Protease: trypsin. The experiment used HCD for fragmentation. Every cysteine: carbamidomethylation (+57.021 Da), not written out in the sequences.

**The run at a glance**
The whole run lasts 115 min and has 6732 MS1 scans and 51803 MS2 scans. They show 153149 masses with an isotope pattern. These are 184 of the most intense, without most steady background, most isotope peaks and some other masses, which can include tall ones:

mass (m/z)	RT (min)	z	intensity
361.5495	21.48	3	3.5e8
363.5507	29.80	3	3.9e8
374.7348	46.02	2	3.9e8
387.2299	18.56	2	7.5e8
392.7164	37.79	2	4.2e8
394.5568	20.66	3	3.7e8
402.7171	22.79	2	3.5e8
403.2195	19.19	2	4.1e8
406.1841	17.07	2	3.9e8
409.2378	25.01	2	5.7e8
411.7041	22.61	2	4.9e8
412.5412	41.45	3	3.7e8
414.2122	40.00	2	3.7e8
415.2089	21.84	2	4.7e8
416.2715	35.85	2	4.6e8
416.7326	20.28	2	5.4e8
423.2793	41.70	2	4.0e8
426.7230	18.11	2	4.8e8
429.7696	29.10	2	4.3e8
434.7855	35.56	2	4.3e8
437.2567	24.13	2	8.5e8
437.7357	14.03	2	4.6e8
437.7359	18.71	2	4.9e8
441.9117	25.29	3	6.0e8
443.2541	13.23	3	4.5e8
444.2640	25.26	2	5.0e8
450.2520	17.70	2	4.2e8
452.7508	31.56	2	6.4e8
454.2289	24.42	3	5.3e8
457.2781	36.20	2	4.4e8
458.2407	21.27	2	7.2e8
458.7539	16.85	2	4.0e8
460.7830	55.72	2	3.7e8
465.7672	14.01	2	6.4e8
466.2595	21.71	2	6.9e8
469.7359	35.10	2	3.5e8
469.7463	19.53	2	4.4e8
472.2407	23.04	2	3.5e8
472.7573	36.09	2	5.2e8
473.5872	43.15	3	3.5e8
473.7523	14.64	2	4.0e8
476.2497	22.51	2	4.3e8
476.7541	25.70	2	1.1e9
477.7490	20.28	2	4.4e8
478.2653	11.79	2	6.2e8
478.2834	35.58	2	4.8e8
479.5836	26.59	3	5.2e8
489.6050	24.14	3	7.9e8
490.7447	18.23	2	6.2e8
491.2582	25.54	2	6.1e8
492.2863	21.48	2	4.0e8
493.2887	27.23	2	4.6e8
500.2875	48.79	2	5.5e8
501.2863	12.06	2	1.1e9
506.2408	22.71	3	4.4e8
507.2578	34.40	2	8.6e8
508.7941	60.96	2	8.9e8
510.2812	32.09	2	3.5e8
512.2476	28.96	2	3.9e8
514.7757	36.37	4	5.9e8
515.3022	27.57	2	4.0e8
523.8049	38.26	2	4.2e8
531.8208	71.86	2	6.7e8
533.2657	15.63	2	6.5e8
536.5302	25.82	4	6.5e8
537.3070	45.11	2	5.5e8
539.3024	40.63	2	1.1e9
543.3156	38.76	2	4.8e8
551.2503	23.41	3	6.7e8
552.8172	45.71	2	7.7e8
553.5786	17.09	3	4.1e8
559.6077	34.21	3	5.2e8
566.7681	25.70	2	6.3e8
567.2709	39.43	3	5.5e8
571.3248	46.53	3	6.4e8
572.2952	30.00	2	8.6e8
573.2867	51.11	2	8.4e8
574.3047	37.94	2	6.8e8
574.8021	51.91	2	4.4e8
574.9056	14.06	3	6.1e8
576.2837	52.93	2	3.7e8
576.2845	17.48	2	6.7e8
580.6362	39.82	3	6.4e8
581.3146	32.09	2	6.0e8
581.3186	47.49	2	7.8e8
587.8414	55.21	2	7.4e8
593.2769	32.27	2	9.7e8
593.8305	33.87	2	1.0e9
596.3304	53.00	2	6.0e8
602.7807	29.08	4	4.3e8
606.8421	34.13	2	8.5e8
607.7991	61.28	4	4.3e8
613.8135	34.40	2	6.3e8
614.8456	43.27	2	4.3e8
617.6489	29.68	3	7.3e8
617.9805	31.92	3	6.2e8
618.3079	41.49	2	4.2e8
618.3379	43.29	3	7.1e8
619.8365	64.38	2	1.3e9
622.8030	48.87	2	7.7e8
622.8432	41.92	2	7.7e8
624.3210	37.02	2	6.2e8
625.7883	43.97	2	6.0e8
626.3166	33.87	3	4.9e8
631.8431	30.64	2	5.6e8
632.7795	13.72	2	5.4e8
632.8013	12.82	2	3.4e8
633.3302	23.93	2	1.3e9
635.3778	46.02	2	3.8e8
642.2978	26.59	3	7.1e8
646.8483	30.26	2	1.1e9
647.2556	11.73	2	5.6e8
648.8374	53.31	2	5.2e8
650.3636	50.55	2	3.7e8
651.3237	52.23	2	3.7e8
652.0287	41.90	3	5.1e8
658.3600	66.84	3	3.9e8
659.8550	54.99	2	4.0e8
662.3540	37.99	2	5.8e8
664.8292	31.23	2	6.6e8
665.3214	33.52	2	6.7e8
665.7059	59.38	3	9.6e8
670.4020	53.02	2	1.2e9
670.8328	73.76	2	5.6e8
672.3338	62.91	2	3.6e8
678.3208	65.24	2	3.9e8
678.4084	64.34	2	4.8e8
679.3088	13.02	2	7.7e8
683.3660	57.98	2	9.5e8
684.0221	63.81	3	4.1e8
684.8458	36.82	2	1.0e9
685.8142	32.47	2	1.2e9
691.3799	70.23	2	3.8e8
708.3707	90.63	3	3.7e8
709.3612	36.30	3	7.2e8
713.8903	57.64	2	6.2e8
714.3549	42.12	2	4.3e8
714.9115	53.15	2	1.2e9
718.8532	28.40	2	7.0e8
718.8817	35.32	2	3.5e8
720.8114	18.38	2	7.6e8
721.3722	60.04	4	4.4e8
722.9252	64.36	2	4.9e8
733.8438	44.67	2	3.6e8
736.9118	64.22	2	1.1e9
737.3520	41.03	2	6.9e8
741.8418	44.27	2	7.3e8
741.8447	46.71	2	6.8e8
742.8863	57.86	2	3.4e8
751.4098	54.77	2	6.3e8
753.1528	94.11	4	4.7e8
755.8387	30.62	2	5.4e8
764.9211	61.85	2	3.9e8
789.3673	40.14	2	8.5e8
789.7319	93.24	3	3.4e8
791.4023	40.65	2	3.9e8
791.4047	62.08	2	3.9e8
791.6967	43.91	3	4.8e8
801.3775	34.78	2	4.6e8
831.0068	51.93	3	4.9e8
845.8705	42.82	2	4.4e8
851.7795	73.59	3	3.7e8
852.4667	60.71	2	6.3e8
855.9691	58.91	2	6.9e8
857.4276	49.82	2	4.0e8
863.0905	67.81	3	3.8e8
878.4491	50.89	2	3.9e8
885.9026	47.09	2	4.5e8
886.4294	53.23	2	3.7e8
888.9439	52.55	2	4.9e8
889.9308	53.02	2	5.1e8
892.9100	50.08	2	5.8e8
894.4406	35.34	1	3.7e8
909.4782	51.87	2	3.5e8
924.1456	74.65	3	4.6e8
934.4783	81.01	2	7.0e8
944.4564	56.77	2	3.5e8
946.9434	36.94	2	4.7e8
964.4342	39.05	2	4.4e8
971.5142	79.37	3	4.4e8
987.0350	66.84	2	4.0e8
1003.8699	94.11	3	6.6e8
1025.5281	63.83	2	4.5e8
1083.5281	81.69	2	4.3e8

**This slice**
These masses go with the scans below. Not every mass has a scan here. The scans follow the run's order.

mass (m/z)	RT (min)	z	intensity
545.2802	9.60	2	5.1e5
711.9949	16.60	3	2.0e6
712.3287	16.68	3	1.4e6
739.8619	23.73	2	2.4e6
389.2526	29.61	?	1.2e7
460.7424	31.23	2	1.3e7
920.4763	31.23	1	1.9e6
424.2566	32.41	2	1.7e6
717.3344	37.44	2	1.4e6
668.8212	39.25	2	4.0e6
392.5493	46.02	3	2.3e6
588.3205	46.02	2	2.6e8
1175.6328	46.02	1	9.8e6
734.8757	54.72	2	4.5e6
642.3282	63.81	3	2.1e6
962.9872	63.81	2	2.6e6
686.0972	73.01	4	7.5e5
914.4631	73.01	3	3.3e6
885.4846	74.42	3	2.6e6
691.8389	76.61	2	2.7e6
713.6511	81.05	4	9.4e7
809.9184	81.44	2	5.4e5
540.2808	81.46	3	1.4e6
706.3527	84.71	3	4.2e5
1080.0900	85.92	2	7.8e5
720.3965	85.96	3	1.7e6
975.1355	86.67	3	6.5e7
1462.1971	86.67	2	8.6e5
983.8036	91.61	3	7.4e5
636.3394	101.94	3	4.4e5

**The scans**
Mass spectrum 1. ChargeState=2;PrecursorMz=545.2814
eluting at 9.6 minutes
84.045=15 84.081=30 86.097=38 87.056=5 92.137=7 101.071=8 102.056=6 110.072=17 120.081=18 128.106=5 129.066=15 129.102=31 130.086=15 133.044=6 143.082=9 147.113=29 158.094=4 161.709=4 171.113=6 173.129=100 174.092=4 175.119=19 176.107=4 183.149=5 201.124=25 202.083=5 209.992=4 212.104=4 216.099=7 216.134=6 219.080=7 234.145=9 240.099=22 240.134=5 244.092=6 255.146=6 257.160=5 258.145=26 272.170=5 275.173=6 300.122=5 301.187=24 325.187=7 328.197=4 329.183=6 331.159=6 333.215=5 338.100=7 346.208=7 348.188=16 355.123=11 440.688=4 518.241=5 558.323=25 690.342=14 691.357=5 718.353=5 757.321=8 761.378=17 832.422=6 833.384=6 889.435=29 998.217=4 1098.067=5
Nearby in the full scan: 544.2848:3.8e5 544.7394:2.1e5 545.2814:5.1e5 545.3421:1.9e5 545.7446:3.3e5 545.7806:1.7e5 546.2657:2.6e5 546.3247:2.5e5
Likeliest peptide: SLGAASQEAQK
Posterior probability: 0.99
Annotation: Imm-E-H2O at 84.045, Imm-K-NH3 at 84.081, Imm-L/I at 86.097, Imm-Q at 101.071, Imm-E at 102.056, int. GA at 129.066, y1-H2O at 129.102, y1-NH3 at 130.086, int. AA at 143.082, y1 at 147.113, int. LG at 171.113, a2 at 173.129, b2 at 201.124, int. SQ at 216.099, b3-H2O at 240.134, y2-H2O at 257.160, b3 at 258.145, y2 at 275.173, a4 at 301.187, y3-H2O at 328.197, b4 at 329.183, y3 at 346.208, y6 at 690.342, y7 at 761.378, y8 at 832.422, y9 at 889.435

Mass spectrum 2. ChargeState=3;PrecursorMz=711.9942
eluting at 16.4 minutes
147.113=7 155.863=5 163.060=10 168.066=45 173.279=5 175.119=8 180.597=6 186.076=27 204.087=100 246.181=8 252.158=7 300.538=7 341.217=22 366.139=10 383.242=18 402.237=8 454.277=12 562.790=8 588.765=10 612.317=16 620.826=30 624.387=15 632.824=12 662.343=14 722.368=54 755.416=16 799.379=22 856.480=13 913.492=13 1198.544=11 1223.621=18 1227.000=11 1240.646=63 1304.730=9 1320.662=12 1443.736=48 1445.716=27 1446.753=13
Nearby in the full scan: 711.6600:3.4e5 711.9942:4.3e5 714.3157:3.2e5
Likeliest peptide: VGGN[+892.3172]GTMGLAHVK selected as M+1
Posterior probability: 0.90
Annotation: y1 at 147.113, ox HexNAc-2H2O at 168.066, ox HexNAc-H2O at 186.076, ox HexNAc at 204.087, y2 at 246.181, ox HexHexNAc at 366.139, y3 at 383.242, y4 at 454.277, y12-NH3^2+ at 562.790, Y0^2+ at 620.826, y6 at 624.387, Y1^2+ at 722.368, y7 at 755.416, y8 at 856.480, y9 at 913.492, Y0 at 1240.646, Y1 at 1443.736

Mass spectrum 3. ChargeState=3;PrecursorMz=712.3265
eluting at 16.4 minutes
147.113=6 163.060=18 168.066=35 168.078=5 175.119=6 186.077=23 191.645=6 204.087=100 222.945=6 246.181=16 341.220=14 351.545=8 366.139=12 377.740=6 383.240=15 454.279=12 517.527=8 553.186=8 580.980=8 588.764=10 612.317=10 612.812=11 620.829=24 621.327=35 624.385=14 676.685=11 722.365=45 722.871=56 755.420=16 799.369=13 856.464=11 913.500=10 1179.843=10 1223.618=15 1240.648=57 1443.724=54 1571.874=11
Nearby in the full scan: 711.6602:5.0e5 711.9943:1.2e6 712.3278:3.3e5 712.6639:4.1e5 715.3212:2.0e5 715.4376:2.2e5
Likeliest peptide: VGGN[+892.3172]GTMGLAHVK selected as M+2
Posterior probability: 0.90
Annotation: y1 at 147.113, ox HexNAc-2H2O at 168.066, ox HexNAc-H2O at 186.077, ox HexNAc at 204.087, y2 at 246.181, ox HexHexNAc at 366.139, y3 at 383.240, y4 at 454.279, Y0^2+ at 620.829, Y0^2+ iso1 at 621.327, y6 at 624.385, Y1^2+ at 722.365, Y1^2+ iso1 at 722.871, y7 at 755.420, y8 at 856.464, y9 at 913.500, Y0 at 1240.648, Y1 at 1443.724

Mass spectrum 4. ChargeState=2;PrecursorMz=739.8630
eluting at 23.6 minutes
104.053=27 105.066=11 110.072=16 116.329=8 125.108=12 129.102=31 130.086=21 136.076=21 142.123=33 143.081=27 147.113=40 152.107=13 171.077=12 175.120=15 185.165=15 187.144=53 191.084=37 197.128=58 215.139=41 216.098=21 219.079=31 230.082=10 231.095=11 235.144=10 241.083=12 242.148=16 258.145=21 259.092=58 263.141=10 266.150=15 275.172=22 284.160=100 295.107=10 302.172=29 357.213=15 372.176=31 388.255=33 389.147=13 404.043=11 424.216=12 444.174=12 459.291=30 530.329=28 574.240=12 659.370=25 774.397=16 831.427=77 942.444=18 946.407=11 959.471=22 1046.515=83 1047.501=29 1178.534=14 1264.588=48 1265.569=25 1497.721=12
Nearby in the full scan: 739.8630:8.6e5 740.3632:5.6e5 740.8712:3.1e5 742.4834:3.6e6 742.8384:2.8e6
Likeliest peptide: LTSMSQGDEAALQK
Posterior probability: 0.99
Annotation: Imm-M at 104.053, y1-H2O at 129.102, y1-NH3 at 130.086, int. AA at 143.081, y1 at 147.113, a2 at 187.144, int. SM-CO at 191.084, b2-H2O at 197.128, b2 at 215.139, int. SQ at 216.098, int. SM at 219.079, int. LQ at 242.148, y2-NH3 at 258.145, y2 at 275.172, b3-H2O at 284.160, b3 at 302.172, y3 at 388.255, y4 at 459.291, y5 at 530.329, y6 at 659.370, y7 at 774.397, y8 at 831.427, y9-NH3 at 942.444, y9 at 959.471, y10 at 1046.515, y12 at 1264.588

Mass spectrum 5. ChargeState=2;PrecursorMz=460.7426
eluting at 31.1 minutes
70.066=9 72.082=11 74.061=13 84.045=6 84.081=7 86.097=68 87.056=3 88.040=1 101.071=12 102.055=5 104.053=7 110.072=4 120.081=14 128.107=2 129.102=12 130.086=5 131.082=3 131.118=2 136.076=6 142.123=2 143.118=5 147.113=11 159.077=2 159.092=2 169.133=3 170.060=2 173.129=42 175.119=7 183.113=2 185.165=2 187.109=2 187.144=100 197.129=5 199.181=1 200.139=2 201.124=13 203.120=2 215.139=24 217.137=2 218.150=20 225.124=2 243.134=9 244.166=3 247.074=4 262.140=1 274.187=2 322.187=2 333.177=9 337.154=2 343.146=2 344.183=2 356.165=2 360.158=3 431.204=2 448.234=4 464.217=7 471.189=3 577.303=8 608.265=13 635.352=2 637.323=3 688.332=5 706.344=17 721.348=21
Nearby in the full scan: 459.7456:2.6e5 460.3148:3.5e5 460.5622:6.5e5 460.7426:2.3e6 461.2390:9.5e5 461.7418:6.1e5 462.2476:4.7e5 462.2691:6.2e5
Likeliest peptide: TLELMDAK
Posterior probability: 0.99
Annotation: a1 at 74.061, Imm-E-H2O at 84.045, Imm-K-NH3 at 84.081, Imm-L/I at 86.097, Imm-D at 88.040, Imm-E at 102.055, Imm-M at 104.053, y1-H2O at 129.102, y1-NH3 at 130.086, y1 at 147.113, a2 at 187.144, b2-H2O at 197.129, y2-H2O at 200.139, y2-NH3 at 201.124, b2 at 215.139, y2 at 218.150, int. LE-H2O at 225.124, int. LE at 243.134, int. MD at 247.074, y3 at 333.177, b3 at 344.183, int. LMD at 360.158, y4 at 464.217, y5 at 577.303, y6-H2O at 688.332, y6 at 706.344

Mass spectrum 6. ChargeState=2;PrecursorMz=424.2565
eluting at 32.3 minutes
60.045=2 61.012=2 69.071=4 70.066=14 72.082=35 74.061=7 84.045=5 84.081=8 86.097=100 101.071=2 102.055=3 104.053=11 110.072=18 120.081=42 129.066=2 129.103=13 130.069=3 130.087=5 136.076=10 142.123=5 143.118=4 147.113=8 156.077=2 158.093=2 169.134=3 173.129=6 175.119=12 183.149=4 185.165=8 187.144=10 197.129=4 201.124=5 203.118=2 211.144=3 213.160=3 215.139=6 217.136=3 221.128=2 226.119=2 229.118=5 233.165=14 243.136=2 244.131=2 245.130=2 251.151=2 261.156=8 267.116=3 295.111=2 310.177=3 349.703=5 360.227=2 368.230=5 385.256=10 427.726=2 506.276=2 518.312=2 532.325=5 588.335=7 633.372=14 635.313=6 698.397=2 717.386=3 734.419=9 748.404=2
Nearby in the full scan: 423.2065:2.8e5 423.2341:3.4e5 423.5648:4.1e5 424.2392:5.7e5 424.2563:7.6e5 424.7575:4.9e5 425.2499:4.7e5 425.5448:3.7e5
Likeliest peptide: ITTFPIR
Posterior probability: 0.99
Annotation: Imm-P at 70.066, Imm-T at 74.061, Imm-L/I at 86.097, Imm-F at 120.081, y1-NH3 at 158.093, y1 at 175.119, int. PI-CO at 183.149, a2 at 187.144, b2-H2O at 197.129, int. PI at 211.144, b2 at 215.139, int. FP at 245.130, y3-NH3 at 368.230, y3 at 385.256, y4 at 532.325, y5 at 633.372, y6 at 734.419

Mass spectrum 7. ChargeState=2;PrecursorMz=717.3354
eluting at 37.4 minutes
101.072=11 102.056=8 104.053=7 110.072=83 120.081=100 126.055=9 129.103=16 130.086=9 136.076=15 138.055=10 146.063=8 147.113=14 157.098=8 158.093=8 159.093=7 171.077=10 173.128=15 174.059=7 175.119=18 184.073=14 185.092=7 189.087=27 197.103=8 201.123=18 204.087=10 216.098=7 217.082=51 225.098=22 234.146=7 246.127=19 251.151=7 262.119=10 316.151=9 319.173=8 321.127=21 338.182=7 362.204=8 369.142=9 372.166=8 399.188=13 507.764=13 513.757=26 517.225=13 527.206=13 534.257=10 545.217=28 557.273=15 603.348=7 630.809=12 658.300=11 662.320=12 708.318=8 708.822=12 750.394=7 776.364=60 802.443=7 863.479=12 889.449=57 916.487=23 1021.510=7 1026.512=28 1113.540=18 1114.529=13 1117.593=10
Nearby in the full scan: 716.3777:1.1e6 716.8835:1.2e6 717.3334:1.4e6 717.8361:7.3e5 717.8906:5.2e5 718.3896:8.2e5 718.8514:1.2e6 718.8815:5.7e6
Likeliest peptide: [+42.0106]-MFSHLNQNTSGR
Posterior probability: 0.99
Annotation: Imm-Q at 101.072, Imm-M at 104.053, Imm-H at 110.072, Imm-F at 120.081, a1 at 146.063, y1-NH3 at 158.093, int. TS-H2O at 171.077, b1 at 174.059, y1 at 175.119, int. TS at 189.087, int. SH-CO at 197.103, int. NT at 216.098, int. SH at 225.098, int. HL at 251.151, y3 at 319.173, b2 at 321.127, int. SHL at 338.182, int. FSH at 372.166, y9^2+ at 513.757, a4 at 517.225, b4-H2O at 527.206, b4 at 545.217, y10^2+ at 557.273, y11^2+ at 630.809, b5 at 658.300, y6 at 662.320, precursor-NH3^2+ at 708.822, y7 at 776.364, y8 at 889.449, y9 at 1026.512, y10 at 1113.540
Likely interfering peptide: SEVTVNAQLQQSK/2 at m/z 716.38, with y1 at 147.113, b2 at 217.082, y2 at 234.146, b3 at 316.151, y3 at 362.204, y5 at 603.348, y7 at 802.443, y8 at 916.487

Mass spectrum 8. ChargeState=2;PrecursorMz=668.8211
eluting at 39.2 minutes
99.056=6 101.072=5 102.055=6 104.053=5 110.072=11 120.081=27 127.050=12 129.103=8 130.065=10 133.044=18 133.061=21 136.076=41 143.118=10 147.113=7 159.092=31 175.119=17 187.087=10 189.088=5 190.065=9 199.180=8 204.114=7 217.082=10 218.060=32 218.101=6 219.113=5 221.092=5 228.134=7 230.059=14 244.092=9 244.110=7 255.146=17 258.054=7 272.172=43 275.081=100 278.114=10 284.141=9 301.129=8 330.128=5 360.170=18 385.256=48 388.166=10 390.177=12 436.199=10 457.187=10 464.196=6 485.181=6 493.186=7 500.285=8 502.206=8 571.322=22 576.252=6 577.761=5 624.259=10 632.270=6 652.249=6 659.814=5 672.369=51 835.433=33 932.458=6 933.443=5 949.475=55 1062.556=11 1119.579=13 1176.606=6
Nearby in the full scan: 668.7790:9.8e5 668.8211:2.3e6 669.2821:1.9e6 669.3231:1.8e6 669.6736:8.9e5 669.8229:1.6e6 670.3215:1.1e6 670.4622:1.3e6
Likeliest peptide: CGGLNYTADIPR
Posterior probability: 0.99
Annotation: a1 at 133.044, Imm-Y at 136.076, y1 at 175.119, a2 at 190.065, b2 at 218.060, int. LN at 228.134, y2-NH3 at 255.146, y2 at 272.172, b3 at 275.081, int. NY at 278.114, a4 at 360.170, y3 at 385.256, b4 at 388.166, b5-NH3 at 485.181, y4 at 500.285, b5 at 502.206, y5 at 571.322, precursor-H2O^2+ at 659.814, y6 at 672.369, y7 at 835.433, y8 at 949.475, y9 at 1062.556, y10 at 1119.579, y11 at 1176.606

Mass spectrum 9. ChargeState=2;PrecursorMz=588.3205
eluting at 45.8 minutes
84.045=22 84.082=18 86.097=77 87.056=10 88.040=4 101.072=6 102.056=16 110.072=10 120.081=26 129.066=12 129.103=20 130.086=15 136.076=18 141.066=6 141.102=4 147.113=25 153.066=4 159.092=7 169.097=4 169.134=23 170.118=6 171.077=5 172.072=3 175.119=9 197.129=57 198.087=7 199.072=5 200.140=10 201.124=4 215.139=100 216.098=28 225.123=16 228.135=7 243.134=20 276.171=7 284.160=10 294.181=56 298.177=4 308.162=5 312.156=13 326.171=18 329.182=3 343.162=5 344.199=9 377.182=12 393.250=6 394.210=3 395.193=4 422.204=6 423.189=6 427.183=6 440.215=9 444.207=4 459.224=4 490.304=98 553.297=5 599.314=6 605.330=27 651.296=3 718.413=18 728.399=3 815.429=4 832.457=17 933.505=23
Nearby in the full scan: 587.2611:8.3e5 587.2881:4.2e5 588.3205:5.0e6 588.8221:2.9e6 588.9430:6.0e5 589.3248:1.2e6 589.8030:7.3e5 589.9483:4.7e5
Likeliest peptide: ELTNIDPVFK
Posterior probability: 0.99
Annotation: Imm-E-H2O at 84.045, Imm-K-NH3 at 84.082, Imm-L/I at 86.097, Imm-N at 87.056, Imm-D at 88.040, a1 at 102.056, Imm-F at 120.081, y1-H2O at 129.103, y1-NH3 at 130.086, y1 at 147.113, int. PV-CO at 169.134, int. PV at 197.129, int. TN-H2O at 198.087, int. NI-CO at 200.140, a2 at 215.139, int. TN at 216.098, b2-H2O at 225.123, int. NI at 228.135, b2 at 243.134, y2-H2O at 276.171, y2 at 294.181, int. DPV at 312.156, b3-H2O at 326.171, int. LTN at 329.182, int. NID at 343.162, int. PVF at 344.199, y3 at 393.250, b4-H2O at 440.215, int. TNID at 444.207, int. DPVF at 459.224, y4 at 490.304, b5-H2O at 553.297, y5 at 605.330, y6 at 718.413, y7-NH3 at 815.429, y7 at 832.457, y8 at 933.505

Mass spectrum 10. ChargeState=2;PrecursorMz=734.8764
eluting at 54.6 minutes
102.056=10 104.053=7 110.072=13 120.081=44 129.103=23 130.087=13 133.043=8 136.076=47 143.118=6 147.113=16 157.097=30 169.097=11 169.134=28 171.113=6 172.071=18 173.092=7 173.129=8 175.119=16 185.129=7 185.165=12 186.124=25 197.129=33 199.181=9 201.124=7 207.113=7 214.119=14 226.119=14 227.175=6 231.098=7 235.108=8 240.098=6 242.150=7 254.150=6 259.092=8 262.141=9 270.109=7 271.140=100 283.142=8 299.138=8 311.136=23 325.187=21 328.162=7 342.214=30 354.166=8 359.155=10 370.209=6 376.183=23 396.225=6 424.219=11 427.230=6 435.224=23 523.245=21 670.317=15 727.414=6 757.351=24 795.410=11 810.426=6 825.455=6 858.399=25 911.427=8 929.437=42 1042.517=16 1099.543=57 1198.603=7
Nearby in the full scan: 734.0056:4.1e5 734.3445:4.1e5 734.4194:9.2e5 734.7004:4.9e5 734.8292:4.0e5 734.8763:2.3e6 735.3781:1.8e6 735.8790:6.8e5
Likeliest peptide: VGNVGLATSFFNDK
Posterior probability: 0.99
Annotation: Imm-F at 120.081, a2 at 129.103, y1-NH3 at 130.087, int. GL-CO at 143.118, y1 at 147.113, b2 at 157.097, int. GL at 171.113, int. GN at 172.071, int. AT at 173.092, int. LA at 185.129, int. NV-CO at 186.124, int. SF-CO at 207.113, int. NV at 214.119, int. SF at 235.108, int. GLA at 242.150, y2 at 262.141, b3 at 271.140, int. GNVG at 328.162, a4 at 342.214, y3-NH3 at 359.155, b4 at 370.209, y3 at 376.183, b5 at 427.230, y5 at 670.317, y6 at 757.351, y7 at 858.399, y8-H2O at 911.427, y8 at 929.437, y9 at 1042.517, y10 at 1099.543, y11 at 1198.603

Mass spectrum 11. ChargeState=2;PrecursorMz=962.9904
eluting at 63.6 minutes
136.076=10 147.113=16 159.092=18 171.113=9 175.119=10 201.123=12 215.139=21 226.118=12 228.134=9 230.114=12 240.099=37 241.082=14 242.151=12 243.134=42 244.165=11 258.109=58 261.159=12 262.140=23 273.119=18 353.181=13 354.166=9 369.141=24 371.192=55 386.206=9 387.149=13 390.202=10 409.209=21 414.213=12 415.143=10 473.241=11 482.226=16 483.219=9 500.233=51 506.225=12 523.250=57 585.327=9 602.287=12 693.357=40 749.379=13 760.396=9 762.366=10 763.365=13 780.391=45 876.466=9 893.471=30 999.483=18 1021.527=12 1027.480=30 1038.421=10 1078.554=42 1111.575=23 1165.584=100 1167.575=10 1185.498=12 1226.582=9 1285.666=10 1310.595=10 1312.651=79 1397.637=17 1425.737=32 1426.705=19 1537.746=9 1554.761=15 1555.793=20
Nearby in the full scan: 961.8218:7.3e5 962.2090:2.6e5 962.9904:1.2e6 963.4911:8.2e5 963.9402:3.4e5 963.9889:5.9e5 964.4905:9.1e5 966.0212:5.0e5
Likeliest peptide: IEQELFSGQLSGINFDK
Posterior probability: 0.99
Annotation: y1 at 147.113, int. GI at 171.113, int. LS at 201.123, a2 at 215.139, int. IN at 228.134, int. EQ-CO at 230.114, int. EQ-H2O at 240.099, int. QL at 242.151, b2 at 243.134, int. EQ at 258.109, int. LF at 261.159, y2 at 262.140, int. SGQ at 273.119, b3-H2O at 353.181, b3-NH3 at 354.166, int. EQE-H2O at 369.141, b3 at 371.192, int. SGQL at 386.206, int. EQE at 387.149, int. ELF at 390.202, y3 at 409.209, b4-H2O at 482.226, b4 at 500.233, y4-NH3 at 506.225, y4 at 523.250, y6 at 693.357, y7-NH3 at 763.365, y7 at 780.391, y8 at 893.471, y9 at 1021.527, y10 at 1078.554, y11 at 1165.584, y12 at 1312.651, y13 at 1425.737, y14-NH3 at 1537.746

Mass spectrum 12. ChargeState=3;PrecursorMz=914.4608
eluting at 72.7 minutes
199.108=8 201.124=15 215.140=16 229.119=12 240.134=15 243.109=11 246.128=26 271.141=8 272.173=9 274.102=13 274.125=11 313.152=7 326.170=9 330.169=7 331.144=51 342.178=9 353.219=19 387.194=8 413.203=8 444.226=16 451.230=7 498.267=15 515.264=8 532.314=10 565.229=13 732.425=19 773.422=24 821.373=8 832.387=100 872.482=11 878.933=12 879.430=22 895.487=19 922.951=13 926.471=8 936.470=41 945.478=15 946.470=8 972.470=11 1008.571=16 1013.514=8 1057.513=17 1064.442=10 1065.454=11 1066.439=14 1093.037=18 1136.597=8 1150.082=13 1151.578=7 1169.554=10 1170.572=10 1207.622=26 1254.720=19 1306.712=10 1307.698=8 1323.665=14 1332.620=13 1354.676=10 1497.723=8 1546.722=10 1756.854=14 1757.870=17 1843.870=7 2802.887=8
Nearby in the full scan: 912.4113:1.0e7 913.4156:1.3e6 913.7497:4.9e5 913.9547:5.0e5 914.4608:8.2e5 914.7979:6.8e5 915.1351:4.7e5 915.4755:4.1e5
Likeliest peptide: GICILAGNVSPIDVYSHIPGICEEK
Posterior probability: 0.99
Annotation: int. AGN at 243.109, int. GNV at 271.141, int. PID at 326.170, b3 at 331.144, int. AGNV at 342.178, int. SPID at 413.203, b4 at 444.226, y4 at 565.229, y7 at 832.387, y15^2+ at 878.933, y15^2+ iso1 at 879.430, y8 at 945.478, y19^2+ at 1057.513, y20^2+ at 1093.037, y10 at 1169.554, y11 at 1332.620, y13 at 1546.722, y15 at 1756.854, y15 iso1 at 1757.870, y16 at 1843.870

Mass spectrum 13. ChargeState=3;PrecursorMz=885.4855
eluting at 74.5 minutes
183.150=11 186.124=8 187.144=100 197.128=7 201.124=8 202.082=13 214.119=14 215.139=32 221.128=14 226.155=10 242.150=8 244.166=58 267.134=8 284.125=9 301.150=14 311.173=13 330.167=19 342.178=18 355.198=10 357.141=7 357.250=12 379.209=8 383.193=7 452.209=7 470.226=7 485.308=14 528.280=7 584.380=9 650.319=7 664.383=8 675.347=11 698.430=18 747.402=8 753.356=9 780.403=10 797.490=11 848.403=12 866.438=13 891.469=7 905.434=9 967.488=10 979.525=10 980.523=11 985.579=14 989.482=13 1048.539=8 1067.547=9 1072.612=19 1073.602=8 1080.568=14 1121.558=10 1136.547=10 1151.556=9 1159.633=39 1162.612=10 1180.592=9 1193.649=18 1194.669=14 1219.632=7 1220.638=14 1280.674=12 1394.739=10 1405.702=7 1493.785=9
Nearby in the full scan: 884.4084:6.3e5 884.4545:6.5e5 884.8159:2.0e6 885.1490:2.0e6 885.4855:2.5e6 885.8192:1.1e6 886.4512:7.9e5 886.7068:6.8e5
Likeliest peptide: TLDSATIQHLLSNVSSTSVNVQIPK selected as M+2
Posterior probability: 0.99
Annotation: int. NV-CO at 186.124, a2 at 187.144, b2-H2O at 197.128, int. LS at 201.124, int. SN at 202.082, int. NV at 214.119, b2 at 215.139, y2-H2O at 226.155, int. IQ at 242.150, y2 at 244.166, int. SNV at 301.150, b3 at 330.167, int. NVQ at 342.178, y3 at 357.250, int. IQH at 379.209, b5-H2O at 470.226, y4 at 485.308, y5 at 584.380, y6 at 698.430, b14^2+ at 747.402, y7 at 797.490, b9 at 967.488, y9 at 985.579, y10 at 1072.612, b10 at 1080.568, y11 at 1159.633, b11 at 1193.649, y23^2+ at 1219.632, b12 at 1280.674, b13 at 1394.739, b14 at 1493.785

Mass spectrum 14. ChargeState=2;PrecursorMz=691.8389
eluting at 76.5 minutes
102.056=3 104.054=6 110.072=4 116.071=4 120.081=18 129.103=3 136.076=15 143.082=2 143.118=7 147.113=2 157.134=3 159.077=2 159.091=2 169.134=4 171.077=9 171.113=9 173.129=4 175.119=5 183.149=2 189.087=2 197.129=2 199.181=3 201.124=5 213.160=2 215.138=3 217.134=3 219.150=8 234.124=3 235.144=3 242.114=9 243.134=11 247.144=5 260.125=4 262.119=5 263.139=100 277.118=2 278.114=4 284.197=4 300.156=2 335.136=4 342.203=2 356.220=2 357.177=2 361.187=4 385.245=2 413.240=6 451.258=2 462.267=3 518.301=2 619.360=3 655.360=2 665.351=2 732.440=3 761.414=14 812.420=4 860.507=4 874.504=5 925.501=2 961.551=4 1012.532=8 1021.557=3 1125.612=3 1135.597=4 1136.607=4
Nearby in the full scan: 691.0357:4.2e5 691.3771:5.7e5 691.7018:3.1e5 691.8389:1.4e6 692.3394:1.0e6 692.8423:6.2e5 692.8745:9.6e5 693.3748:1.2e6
Likeliest peptide: AVIELENYGMPF
Posterior probability: 0.60
Annotation: Imm-E at 102.056, Imm-M at 104.054, Imm-F at 120.081, Imm-Y at 136.076, a2 at 143.118, b2 at 171.113, int. VI at 213.160, int. IE-CO at 215.138, int. IE at 243.134, y2 at 263.139, int. NY at 278.114, b3 at 284.197, int. NYG at 335.136, int. VIE at 342.203, int. IEL at 356.220, int. LEN at 357.177, a4 at 385.245, b4 at 413.240

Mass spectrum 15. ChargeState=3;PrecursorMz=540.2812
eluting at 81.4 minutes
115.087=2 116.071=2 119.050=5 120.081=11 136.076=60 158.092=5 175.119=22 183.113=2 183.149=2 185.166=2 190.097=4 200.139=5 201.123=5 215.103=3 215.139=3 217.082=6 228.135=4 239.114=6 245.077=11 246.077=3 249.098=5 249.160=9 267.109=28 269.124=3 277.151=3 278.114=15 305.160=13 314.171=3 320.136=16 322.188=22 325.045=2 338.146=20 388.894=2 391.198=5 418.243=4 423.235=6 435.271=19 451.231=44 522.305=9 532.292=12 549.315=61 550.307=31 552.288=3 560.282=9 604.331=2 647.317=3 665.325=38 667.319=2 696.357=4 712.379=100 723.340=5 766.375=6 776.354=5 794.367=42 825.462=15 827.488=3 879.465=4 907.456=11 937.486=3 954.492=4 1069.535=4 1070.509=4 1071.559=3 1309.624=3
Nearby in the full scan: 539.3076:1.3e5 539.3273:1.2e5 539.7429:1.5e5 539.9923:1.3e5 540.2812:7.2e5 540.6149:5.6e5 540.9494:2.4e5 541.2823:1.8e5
Likeliest peptide: HEALVDELYNLFR
Posterior probability: 0.99
Annotation: Imm-F at 120.081, Imm-Y at 136.076, y1-NH3 at 158.092, y1 at 175.119, int. NL-CO at 200.139, int. VD at 215.103, int. DE-CO at 217.082, int. NL at 228.135, a2 at 239.114, int. DE at 245.077, b2-H2O at 249.098, b2 at 267.109, int. YN at 278.114, y2-NH3 at 305.160, int. EAL at 314.171, b3-H2O at 320.136, y2 at 322.188, b3 at 338.146, int. LYN at 391.198, y3-NH3 at 418.243, a4 at 423.235, y3 at 435.271, b4 at 451.231, b5-H2O at 532.292, y4 at 549.315, b6-H2O at 647.317, b6 at 665.325, y5 at 712.379, a7 at 766.375, b7-H2O at 776.354, b7 at 794.367, y6 at 825.462, b8 at 907.456, y7-NH3 at 937.486, y8 at 1069.535, b9 at 1070.509

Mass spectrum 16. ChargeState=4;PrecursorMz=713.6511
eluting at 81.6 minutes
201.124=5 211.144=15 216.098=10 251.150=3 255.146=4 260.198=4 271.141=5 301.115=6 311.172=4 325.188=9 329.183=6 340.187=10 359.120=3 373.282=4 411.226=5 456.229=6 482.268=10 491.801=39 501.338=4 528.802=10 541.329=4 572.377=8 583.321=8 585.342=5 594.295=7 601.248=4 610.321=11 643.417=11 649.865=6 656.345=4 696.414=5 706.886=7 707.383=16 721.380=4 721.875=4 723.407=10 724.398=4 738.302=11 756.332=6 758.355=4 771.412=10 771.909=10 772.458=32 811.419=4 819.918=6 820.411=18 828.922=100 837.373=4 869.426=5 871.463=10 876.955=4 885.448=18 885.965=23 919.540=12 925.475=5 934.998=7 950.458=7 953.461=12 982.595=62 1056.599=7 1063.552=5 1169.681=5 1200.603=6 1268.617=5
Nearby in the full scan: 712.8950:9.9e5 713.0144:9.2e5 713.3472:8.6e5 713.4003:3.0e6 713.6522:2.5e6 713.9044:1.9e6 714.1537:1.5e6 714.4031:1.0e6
Likeliest peptide: no peptide assigned
Some peaks fit a peptide that may have been co-isolated: NTIQHILVHIENEDIVPLEAAQLLK/4 at m/z 713.40, with b2 at 216.098, y2 at 260.198, b3 at 329.183, y3 at 373.282, y4 at 501.338, y5 at 572.377, b5 at 594.295, y6 at 643.417, b6 at 707.383, y7 at 772.458, b8 at 919.540, y9 at 982.595, b9 at 1056.599, b10 at 1169.681

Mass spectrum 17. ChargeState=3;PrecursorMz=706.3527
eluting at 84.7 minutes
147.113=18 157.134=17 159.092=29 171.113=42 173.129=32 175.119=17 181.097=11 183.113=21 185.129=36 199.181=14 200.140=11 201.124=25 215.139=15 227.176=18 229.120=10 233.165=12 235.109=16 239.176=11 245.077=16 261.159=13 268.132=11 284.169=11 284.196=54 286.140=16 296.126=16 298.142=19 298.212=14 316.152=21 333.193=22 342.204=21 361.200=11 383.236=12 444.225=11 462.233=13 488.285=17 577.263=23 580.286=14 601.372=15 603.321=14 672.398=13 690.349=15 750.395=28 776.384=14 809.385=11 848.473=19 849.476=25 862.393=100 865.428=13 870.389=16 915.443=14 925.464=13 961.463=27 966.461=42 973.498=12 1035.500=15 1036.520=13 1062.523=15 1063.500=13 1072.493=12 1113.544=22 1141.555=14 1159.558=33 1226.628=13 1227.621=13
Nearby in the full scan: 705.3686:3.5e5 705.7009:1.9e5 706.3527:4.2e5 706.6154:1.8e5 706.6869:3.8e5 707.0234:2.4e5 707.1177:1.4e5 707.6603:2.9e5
Likeliest peptide: GILLDSIMDPTVGDLDEWK
Posterior probability: 0.99
Annotation: y1 at 147.113, Imm-W at 159.092, b2 at 171.113, b3 at 284.196, int. GDL at 286.140, int. LDS-H2O at 298.142, int. LDS at 316.152, y2 at 333.193, int. LLD at 342.204, y3-H2O at 444.225, y3 at 462.233, y4 at 577.263, y10^2+ at 580.286, y5 at 690.349, y7 at 862.393, y8 at 961.463, y9 at 1062.523, y10-H2O at 1141.555, y10 at 1159.558

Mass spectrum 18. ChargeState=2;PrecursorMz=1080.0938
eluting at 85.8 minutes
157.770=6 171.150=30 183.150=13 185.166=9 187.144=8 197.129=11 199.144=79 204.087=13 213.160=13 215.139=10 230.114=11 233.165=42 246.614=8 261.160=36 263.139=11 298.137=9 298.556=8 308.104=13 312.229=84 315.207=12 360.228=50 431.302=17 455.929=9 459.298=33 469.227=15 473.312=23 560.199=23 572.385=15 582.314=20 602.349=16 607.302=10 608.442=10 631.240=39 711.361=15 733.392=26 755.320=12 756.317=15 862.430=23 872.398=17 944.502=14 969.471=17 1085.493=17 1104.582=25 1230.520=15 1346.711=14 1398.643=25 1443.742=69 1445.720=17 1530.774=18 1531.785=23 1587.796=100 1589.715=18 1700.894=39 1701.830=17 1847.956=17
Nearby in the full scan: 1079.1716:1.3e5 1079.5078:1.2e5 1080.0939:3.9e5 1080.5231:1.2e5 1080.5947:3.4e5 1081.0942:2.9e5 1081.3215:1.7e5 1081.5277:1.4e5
Likeliest peptide: VVLFIGSPLEEIEMNELVK
Posterior probability: 0.99
Annotation: a2 at 171.150, int. VL-CO at 185.166, b2 at 199.144, int. VL at 213.160, int. LF-CO at 233.165, int. LF at 261.160, b3 at 312.229, int. VLF at 360.228, a4 at 431.302, b4 at 459.298, int. PLEE at 469.227, int. VLFI at 473.312, b5 at 572.385, int. PLEEI at 582.314, y5 at 602.349, int. PLEEIE at 711.361, y6 at 733.392, y7 at 862.430, y11 at 1346.711, y12 at 1443.742, y13 at 1530.774, y13 iso1 at 1531.785, y14 at 1587.796, y15 at 1700.894, y16 at 1847.956

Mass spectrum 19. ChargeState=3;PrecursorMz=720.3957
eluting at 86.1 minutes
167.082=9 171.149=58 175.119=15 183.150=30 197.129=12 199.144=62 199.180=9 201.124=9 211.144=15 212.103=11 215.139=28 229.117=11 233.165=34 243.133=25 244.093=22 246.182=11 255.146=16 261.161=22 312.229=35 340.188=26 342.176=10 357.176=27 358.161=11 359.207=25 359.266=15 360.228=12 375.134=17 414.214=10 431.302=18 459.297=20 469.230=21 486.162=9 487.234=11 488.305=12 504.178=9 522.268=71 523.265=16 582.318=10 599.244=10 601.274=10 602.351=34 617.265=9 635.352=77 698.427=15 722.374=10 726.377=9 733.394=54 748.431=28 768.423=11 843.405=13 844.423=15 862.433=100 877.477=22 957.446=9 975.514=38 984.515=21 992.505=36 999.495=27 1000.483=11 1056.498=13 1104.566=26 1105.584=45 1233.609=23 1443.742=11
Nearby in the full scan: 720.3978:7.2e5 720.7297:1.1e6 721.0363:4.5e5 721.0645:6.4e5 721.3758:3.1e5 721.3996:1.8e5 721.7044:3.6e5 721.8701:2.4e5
Same neutral mass as scan 18, in a different charge state and at about the same time. Shared peaks include that scan's b2, b3, b4, y5, y6, y7 and y12.
Likeliest peptide: VVLFIGSPLEEIEMNELVK
Posterior probability: 0.99
Annotation: a2 at 171.149, b2 at 199.144, y2 at 246.182, b3 at 312.229, int. PLE at 340.188, int. NEL at 357.176, y3 at 359.266, int. VLF at 360.228, int. EMN at 375.134, a4 at 431.302, b4 at 459.297, int. PLEE at 469.230, y4 at 488.305, int. EMNE at 504.178, int. PLEEI at 582.318, y5 at 602.351, b7-H2O at 698.427, y12^2+ at 722.374, y6 at 733.394, y7-H2O at 844.423, y7 at 862.433, y8 at 975.514, y9 at 1104.566, y10 at 1233.609, y12 at 1443.742

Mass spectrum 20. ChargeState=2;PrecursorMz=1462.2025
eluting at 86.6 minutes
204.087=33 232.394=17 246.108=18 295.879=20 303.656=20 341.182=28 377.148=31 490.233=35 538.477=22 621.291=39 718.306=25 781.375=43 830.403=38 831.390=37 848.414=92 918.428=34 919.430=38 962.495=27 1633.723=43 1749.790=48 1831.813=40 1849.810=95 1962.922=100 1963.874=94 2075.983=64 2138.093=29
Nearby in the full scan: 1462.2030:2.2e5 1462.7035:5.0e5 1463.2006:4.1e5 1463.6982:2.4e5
Likeliest peptide: SGTIFDNIIITDSVEEAEAHAAETFDK
Posterior probability: 0.90
Annotation: b3 at 246.108, b4-H2O at 341.182, int. FDN at 377.148, int. IFDN at 490.233, b6 at 621.291, b7-NH3 at 718.306, y7 at 781.375, b8-H2O at 830.403, b8-NH3 at 831.390, b8 at 848.414, y8 at 918.428, y8 iso1 at 919.430, y15 at 1633.723, y17-H2O at 1831.813, y17 at 1849.810, y19 at 2075.983

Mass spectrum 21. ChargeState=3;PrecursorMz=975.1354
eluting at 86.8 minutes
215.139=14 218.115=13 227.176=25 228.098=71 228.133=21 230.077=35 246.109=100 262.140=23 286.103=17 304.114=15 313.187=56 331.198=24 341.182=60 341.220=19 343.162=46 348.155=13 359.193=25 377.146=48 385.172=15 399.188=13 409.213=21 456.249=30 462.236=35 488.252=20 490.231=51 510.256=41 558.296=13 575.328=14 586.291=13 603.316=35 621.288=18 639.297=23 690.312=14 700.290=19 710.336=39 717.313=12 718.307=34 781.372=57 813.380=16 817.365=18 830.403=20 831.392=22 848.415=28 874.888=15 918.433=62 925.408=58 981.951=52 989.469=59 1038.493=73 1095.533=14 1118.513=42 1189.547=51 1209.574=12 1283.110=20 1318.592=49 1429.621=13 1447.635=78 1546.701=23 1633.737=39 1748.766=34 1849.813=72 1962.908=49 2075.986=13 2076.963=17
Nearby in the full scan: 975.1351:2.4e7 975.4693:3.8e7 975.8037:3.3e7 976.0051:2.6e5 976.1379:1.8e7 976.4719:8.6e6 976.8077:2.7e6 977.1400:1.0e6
The same neutral mass as scan 20, at another charge and at about the same time. Shared peaks include that scan's b3, b6, b8, y7, y8, y15, y17 and y19.
Likeliest peptide: SGTIFDNIIITDSVEEAEAHAAETFDK
Posterior probability: 0.99
Annotation: int. TI at 215.139, a3 at 218.115, int. II at 227.176, b3-H2O at 228.098, int. NI at 228.133, int. DN at 230.077, b3 at 246.109, y2 at 262.140, int. TDS-H2O at 286.103, int. TDS at 304.114, a4 at 331.198, b4-H2O at 341.182, int. NII at 341.220, int. DNI at 343.162, b4 at 359.193, int. FDN at 377.146, y3 at 409.213, int. DNII at 456.249, b5-H2O at 488.252, int. IFDN at 490.231, y4 at 510.256, b6 at 621.288, y5 at 639.297, y6 at 710.336, b7-NH3 at 718.307, y7 at 781.372, y15^2+ at 817.365, b8-H2O at 830.403, b8-NH3 at 831.392, b8 at 848.415, y16^2+ at 874.888, y8 at 918.433, y17^2+ at 925.408, y18^2+ at 981.951, y9 at 989.469, y19^2+ at 1038.493, y10 at 1118.513, y11 at 1189.547, y22^2+ at 1209.574, y23^2+ at 1283.110, y12 at 1318.592, y13-H2O at 1429.621, y13 at 1447.635, y14 at 1546.701, y15 at 1633.737, y16 at 1748.766, y17 at 1849.813, y18 at 1962.908, y19 at 2075.986

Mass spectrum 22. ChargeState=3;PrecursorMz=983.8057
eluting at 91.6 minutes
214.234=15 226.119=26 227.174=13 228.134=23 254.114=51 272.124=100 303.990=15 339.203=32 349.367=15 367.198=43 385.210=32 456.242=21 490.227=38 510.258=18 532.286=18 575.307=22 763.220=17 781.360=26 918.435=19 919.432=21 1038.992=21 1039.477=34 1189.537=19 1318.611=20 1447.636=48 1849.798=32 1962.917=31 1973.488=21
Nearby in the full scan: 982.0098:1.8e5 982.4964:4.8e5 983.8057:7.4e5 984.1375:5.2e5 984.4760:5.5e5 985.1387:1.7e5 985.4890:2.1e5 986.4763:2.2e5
Likeliest peptide: [+26.0157]-SGTIFDNIIITDSVEEAEAHAAETFDK
Posterior probability: 0.40
Annotation: int. NI at 228.134, b3-H2O at 254.114, b3 at 272.124, b4-H2O at 367.198, b4 at 385.210, y4 at 510.258, b5 at 532.286, y7 at 781.360, y8 at 918.435, y8 iso1 at 919.432, y11 at 1189.537, y12 at 1318.611, y13 at 1447.636, y17 at 1849.798, y18 at 1962.917

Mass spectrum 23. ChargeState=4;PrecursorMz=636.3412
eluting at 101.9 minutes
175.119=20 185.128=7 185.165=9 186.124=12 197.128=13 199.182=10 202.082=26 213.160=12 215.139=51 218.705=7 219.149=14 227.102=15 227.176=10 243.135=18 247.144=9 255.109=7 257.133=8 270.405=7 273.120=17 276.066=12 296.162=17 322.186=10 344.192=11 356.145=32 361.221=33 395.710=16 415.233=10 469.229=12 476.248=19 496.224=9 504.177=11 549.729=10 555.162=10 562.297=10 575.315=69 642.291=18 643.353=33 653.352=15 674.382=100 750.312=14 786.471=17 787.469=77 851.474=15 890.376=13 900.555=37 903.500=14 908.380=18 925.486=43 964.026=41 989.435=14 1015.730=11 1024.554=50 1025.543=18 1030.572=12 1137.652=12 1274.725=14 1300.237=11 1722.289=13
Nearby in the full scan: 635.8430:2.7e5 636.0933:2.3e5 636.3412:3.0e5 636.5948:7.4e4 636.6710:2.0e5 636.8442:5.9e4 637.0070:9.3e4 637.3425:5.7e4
Likeliest peptide: ELASN[+0.9840]VPEELIAHIVGLIEHNSR selected as M+1
Posterior probability: 0.80
Alternative assignments: ELASNVPEELIAHIVGLIEHNSR selected as M+2 (prob. 0.10)
The extra dalton could be deamidation or an isotope peak.
Annotation, assuming the first: y1 at 175.119, a2 at 215.139, b2 at 243.135, y4^2+ at 257.133, b3-H2O at 296.162, int. IAH at 322.186, int. PEE at 356.145, int. PEEL at 469.229, y4-NH3 at 496.224, y5 at 642.291, int. PEELIA at 653.352, y8 at 925.486, y17^2+ at 964.026, y9 at 1024.554

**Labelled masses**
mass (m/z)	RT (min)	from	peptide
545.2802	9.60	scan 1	SLGAASQEAQK
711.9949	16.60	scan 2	VGGN[+892.3172]GTMGLAHVK selected as M+1
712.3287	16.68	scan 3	VGGN[+892.3172]GTMGLAHVK selected as M+2
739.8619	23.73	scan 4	LTSMSQGDEAALQK
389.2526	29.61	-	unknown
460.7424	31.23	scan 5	TLELMDAK
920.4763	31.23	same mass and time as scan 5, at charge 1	TLELMDAK
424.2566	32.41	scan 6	ITTFPIR
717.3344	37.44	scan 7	[+42.0106]-MFSHLNQNTSGR
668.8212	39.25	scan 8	CGGLNYTADIPR
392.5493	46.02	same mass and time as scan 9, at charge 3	ELTNIDPVFK
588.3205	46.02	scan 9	ELTNIDPVFK
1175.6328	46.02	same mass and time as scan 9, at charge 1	ELTNIDPVFK
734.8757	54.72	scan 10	VGNVGLATSFFNDK
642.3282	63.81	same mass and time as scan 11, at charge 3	IEQELFSGQLSGINFDK
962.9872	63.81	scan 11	IEQELFSGQLSGINFDK
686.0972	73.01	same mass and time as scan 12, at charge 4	GICILAGNVSPIDVYSHIPGICEEK
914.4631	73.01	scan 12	GICILAGNVSPIDVYSHIPGICEEK
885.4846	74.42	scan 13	TLDSATIQHLLSNVSSTSVNVQIPK selected as M+2
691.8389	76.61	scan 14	AVIELENYGMPF (uncertain)
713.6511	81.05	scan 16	unknown
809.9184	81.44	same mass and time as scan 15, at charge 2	HEALVDELYNLFR
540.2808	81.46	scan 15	HEALVDELYNLFR
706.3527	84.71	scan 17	GILLDSIMDPTVGDLDEWK
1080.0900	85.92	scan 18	VVLFIGSPLEEIEMNELVK
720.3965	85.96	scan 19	VVLFIGSPLEEIEMNELVK
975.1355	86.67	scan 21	SGTIFDNIIITDSVEEAEAHAAETFDK
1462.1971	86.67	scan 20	SGTIFDNIIITDSVEEAEAHAAETFDK
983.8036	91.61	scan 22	[+26.0157]-SGTIFDNIIITDSVEEAEAHAAETFDK (only a guess)
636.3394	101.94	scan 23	ELASN[+0.9840]VPEELIAHIVGLIEHNSR selected as M+1 (uncertain)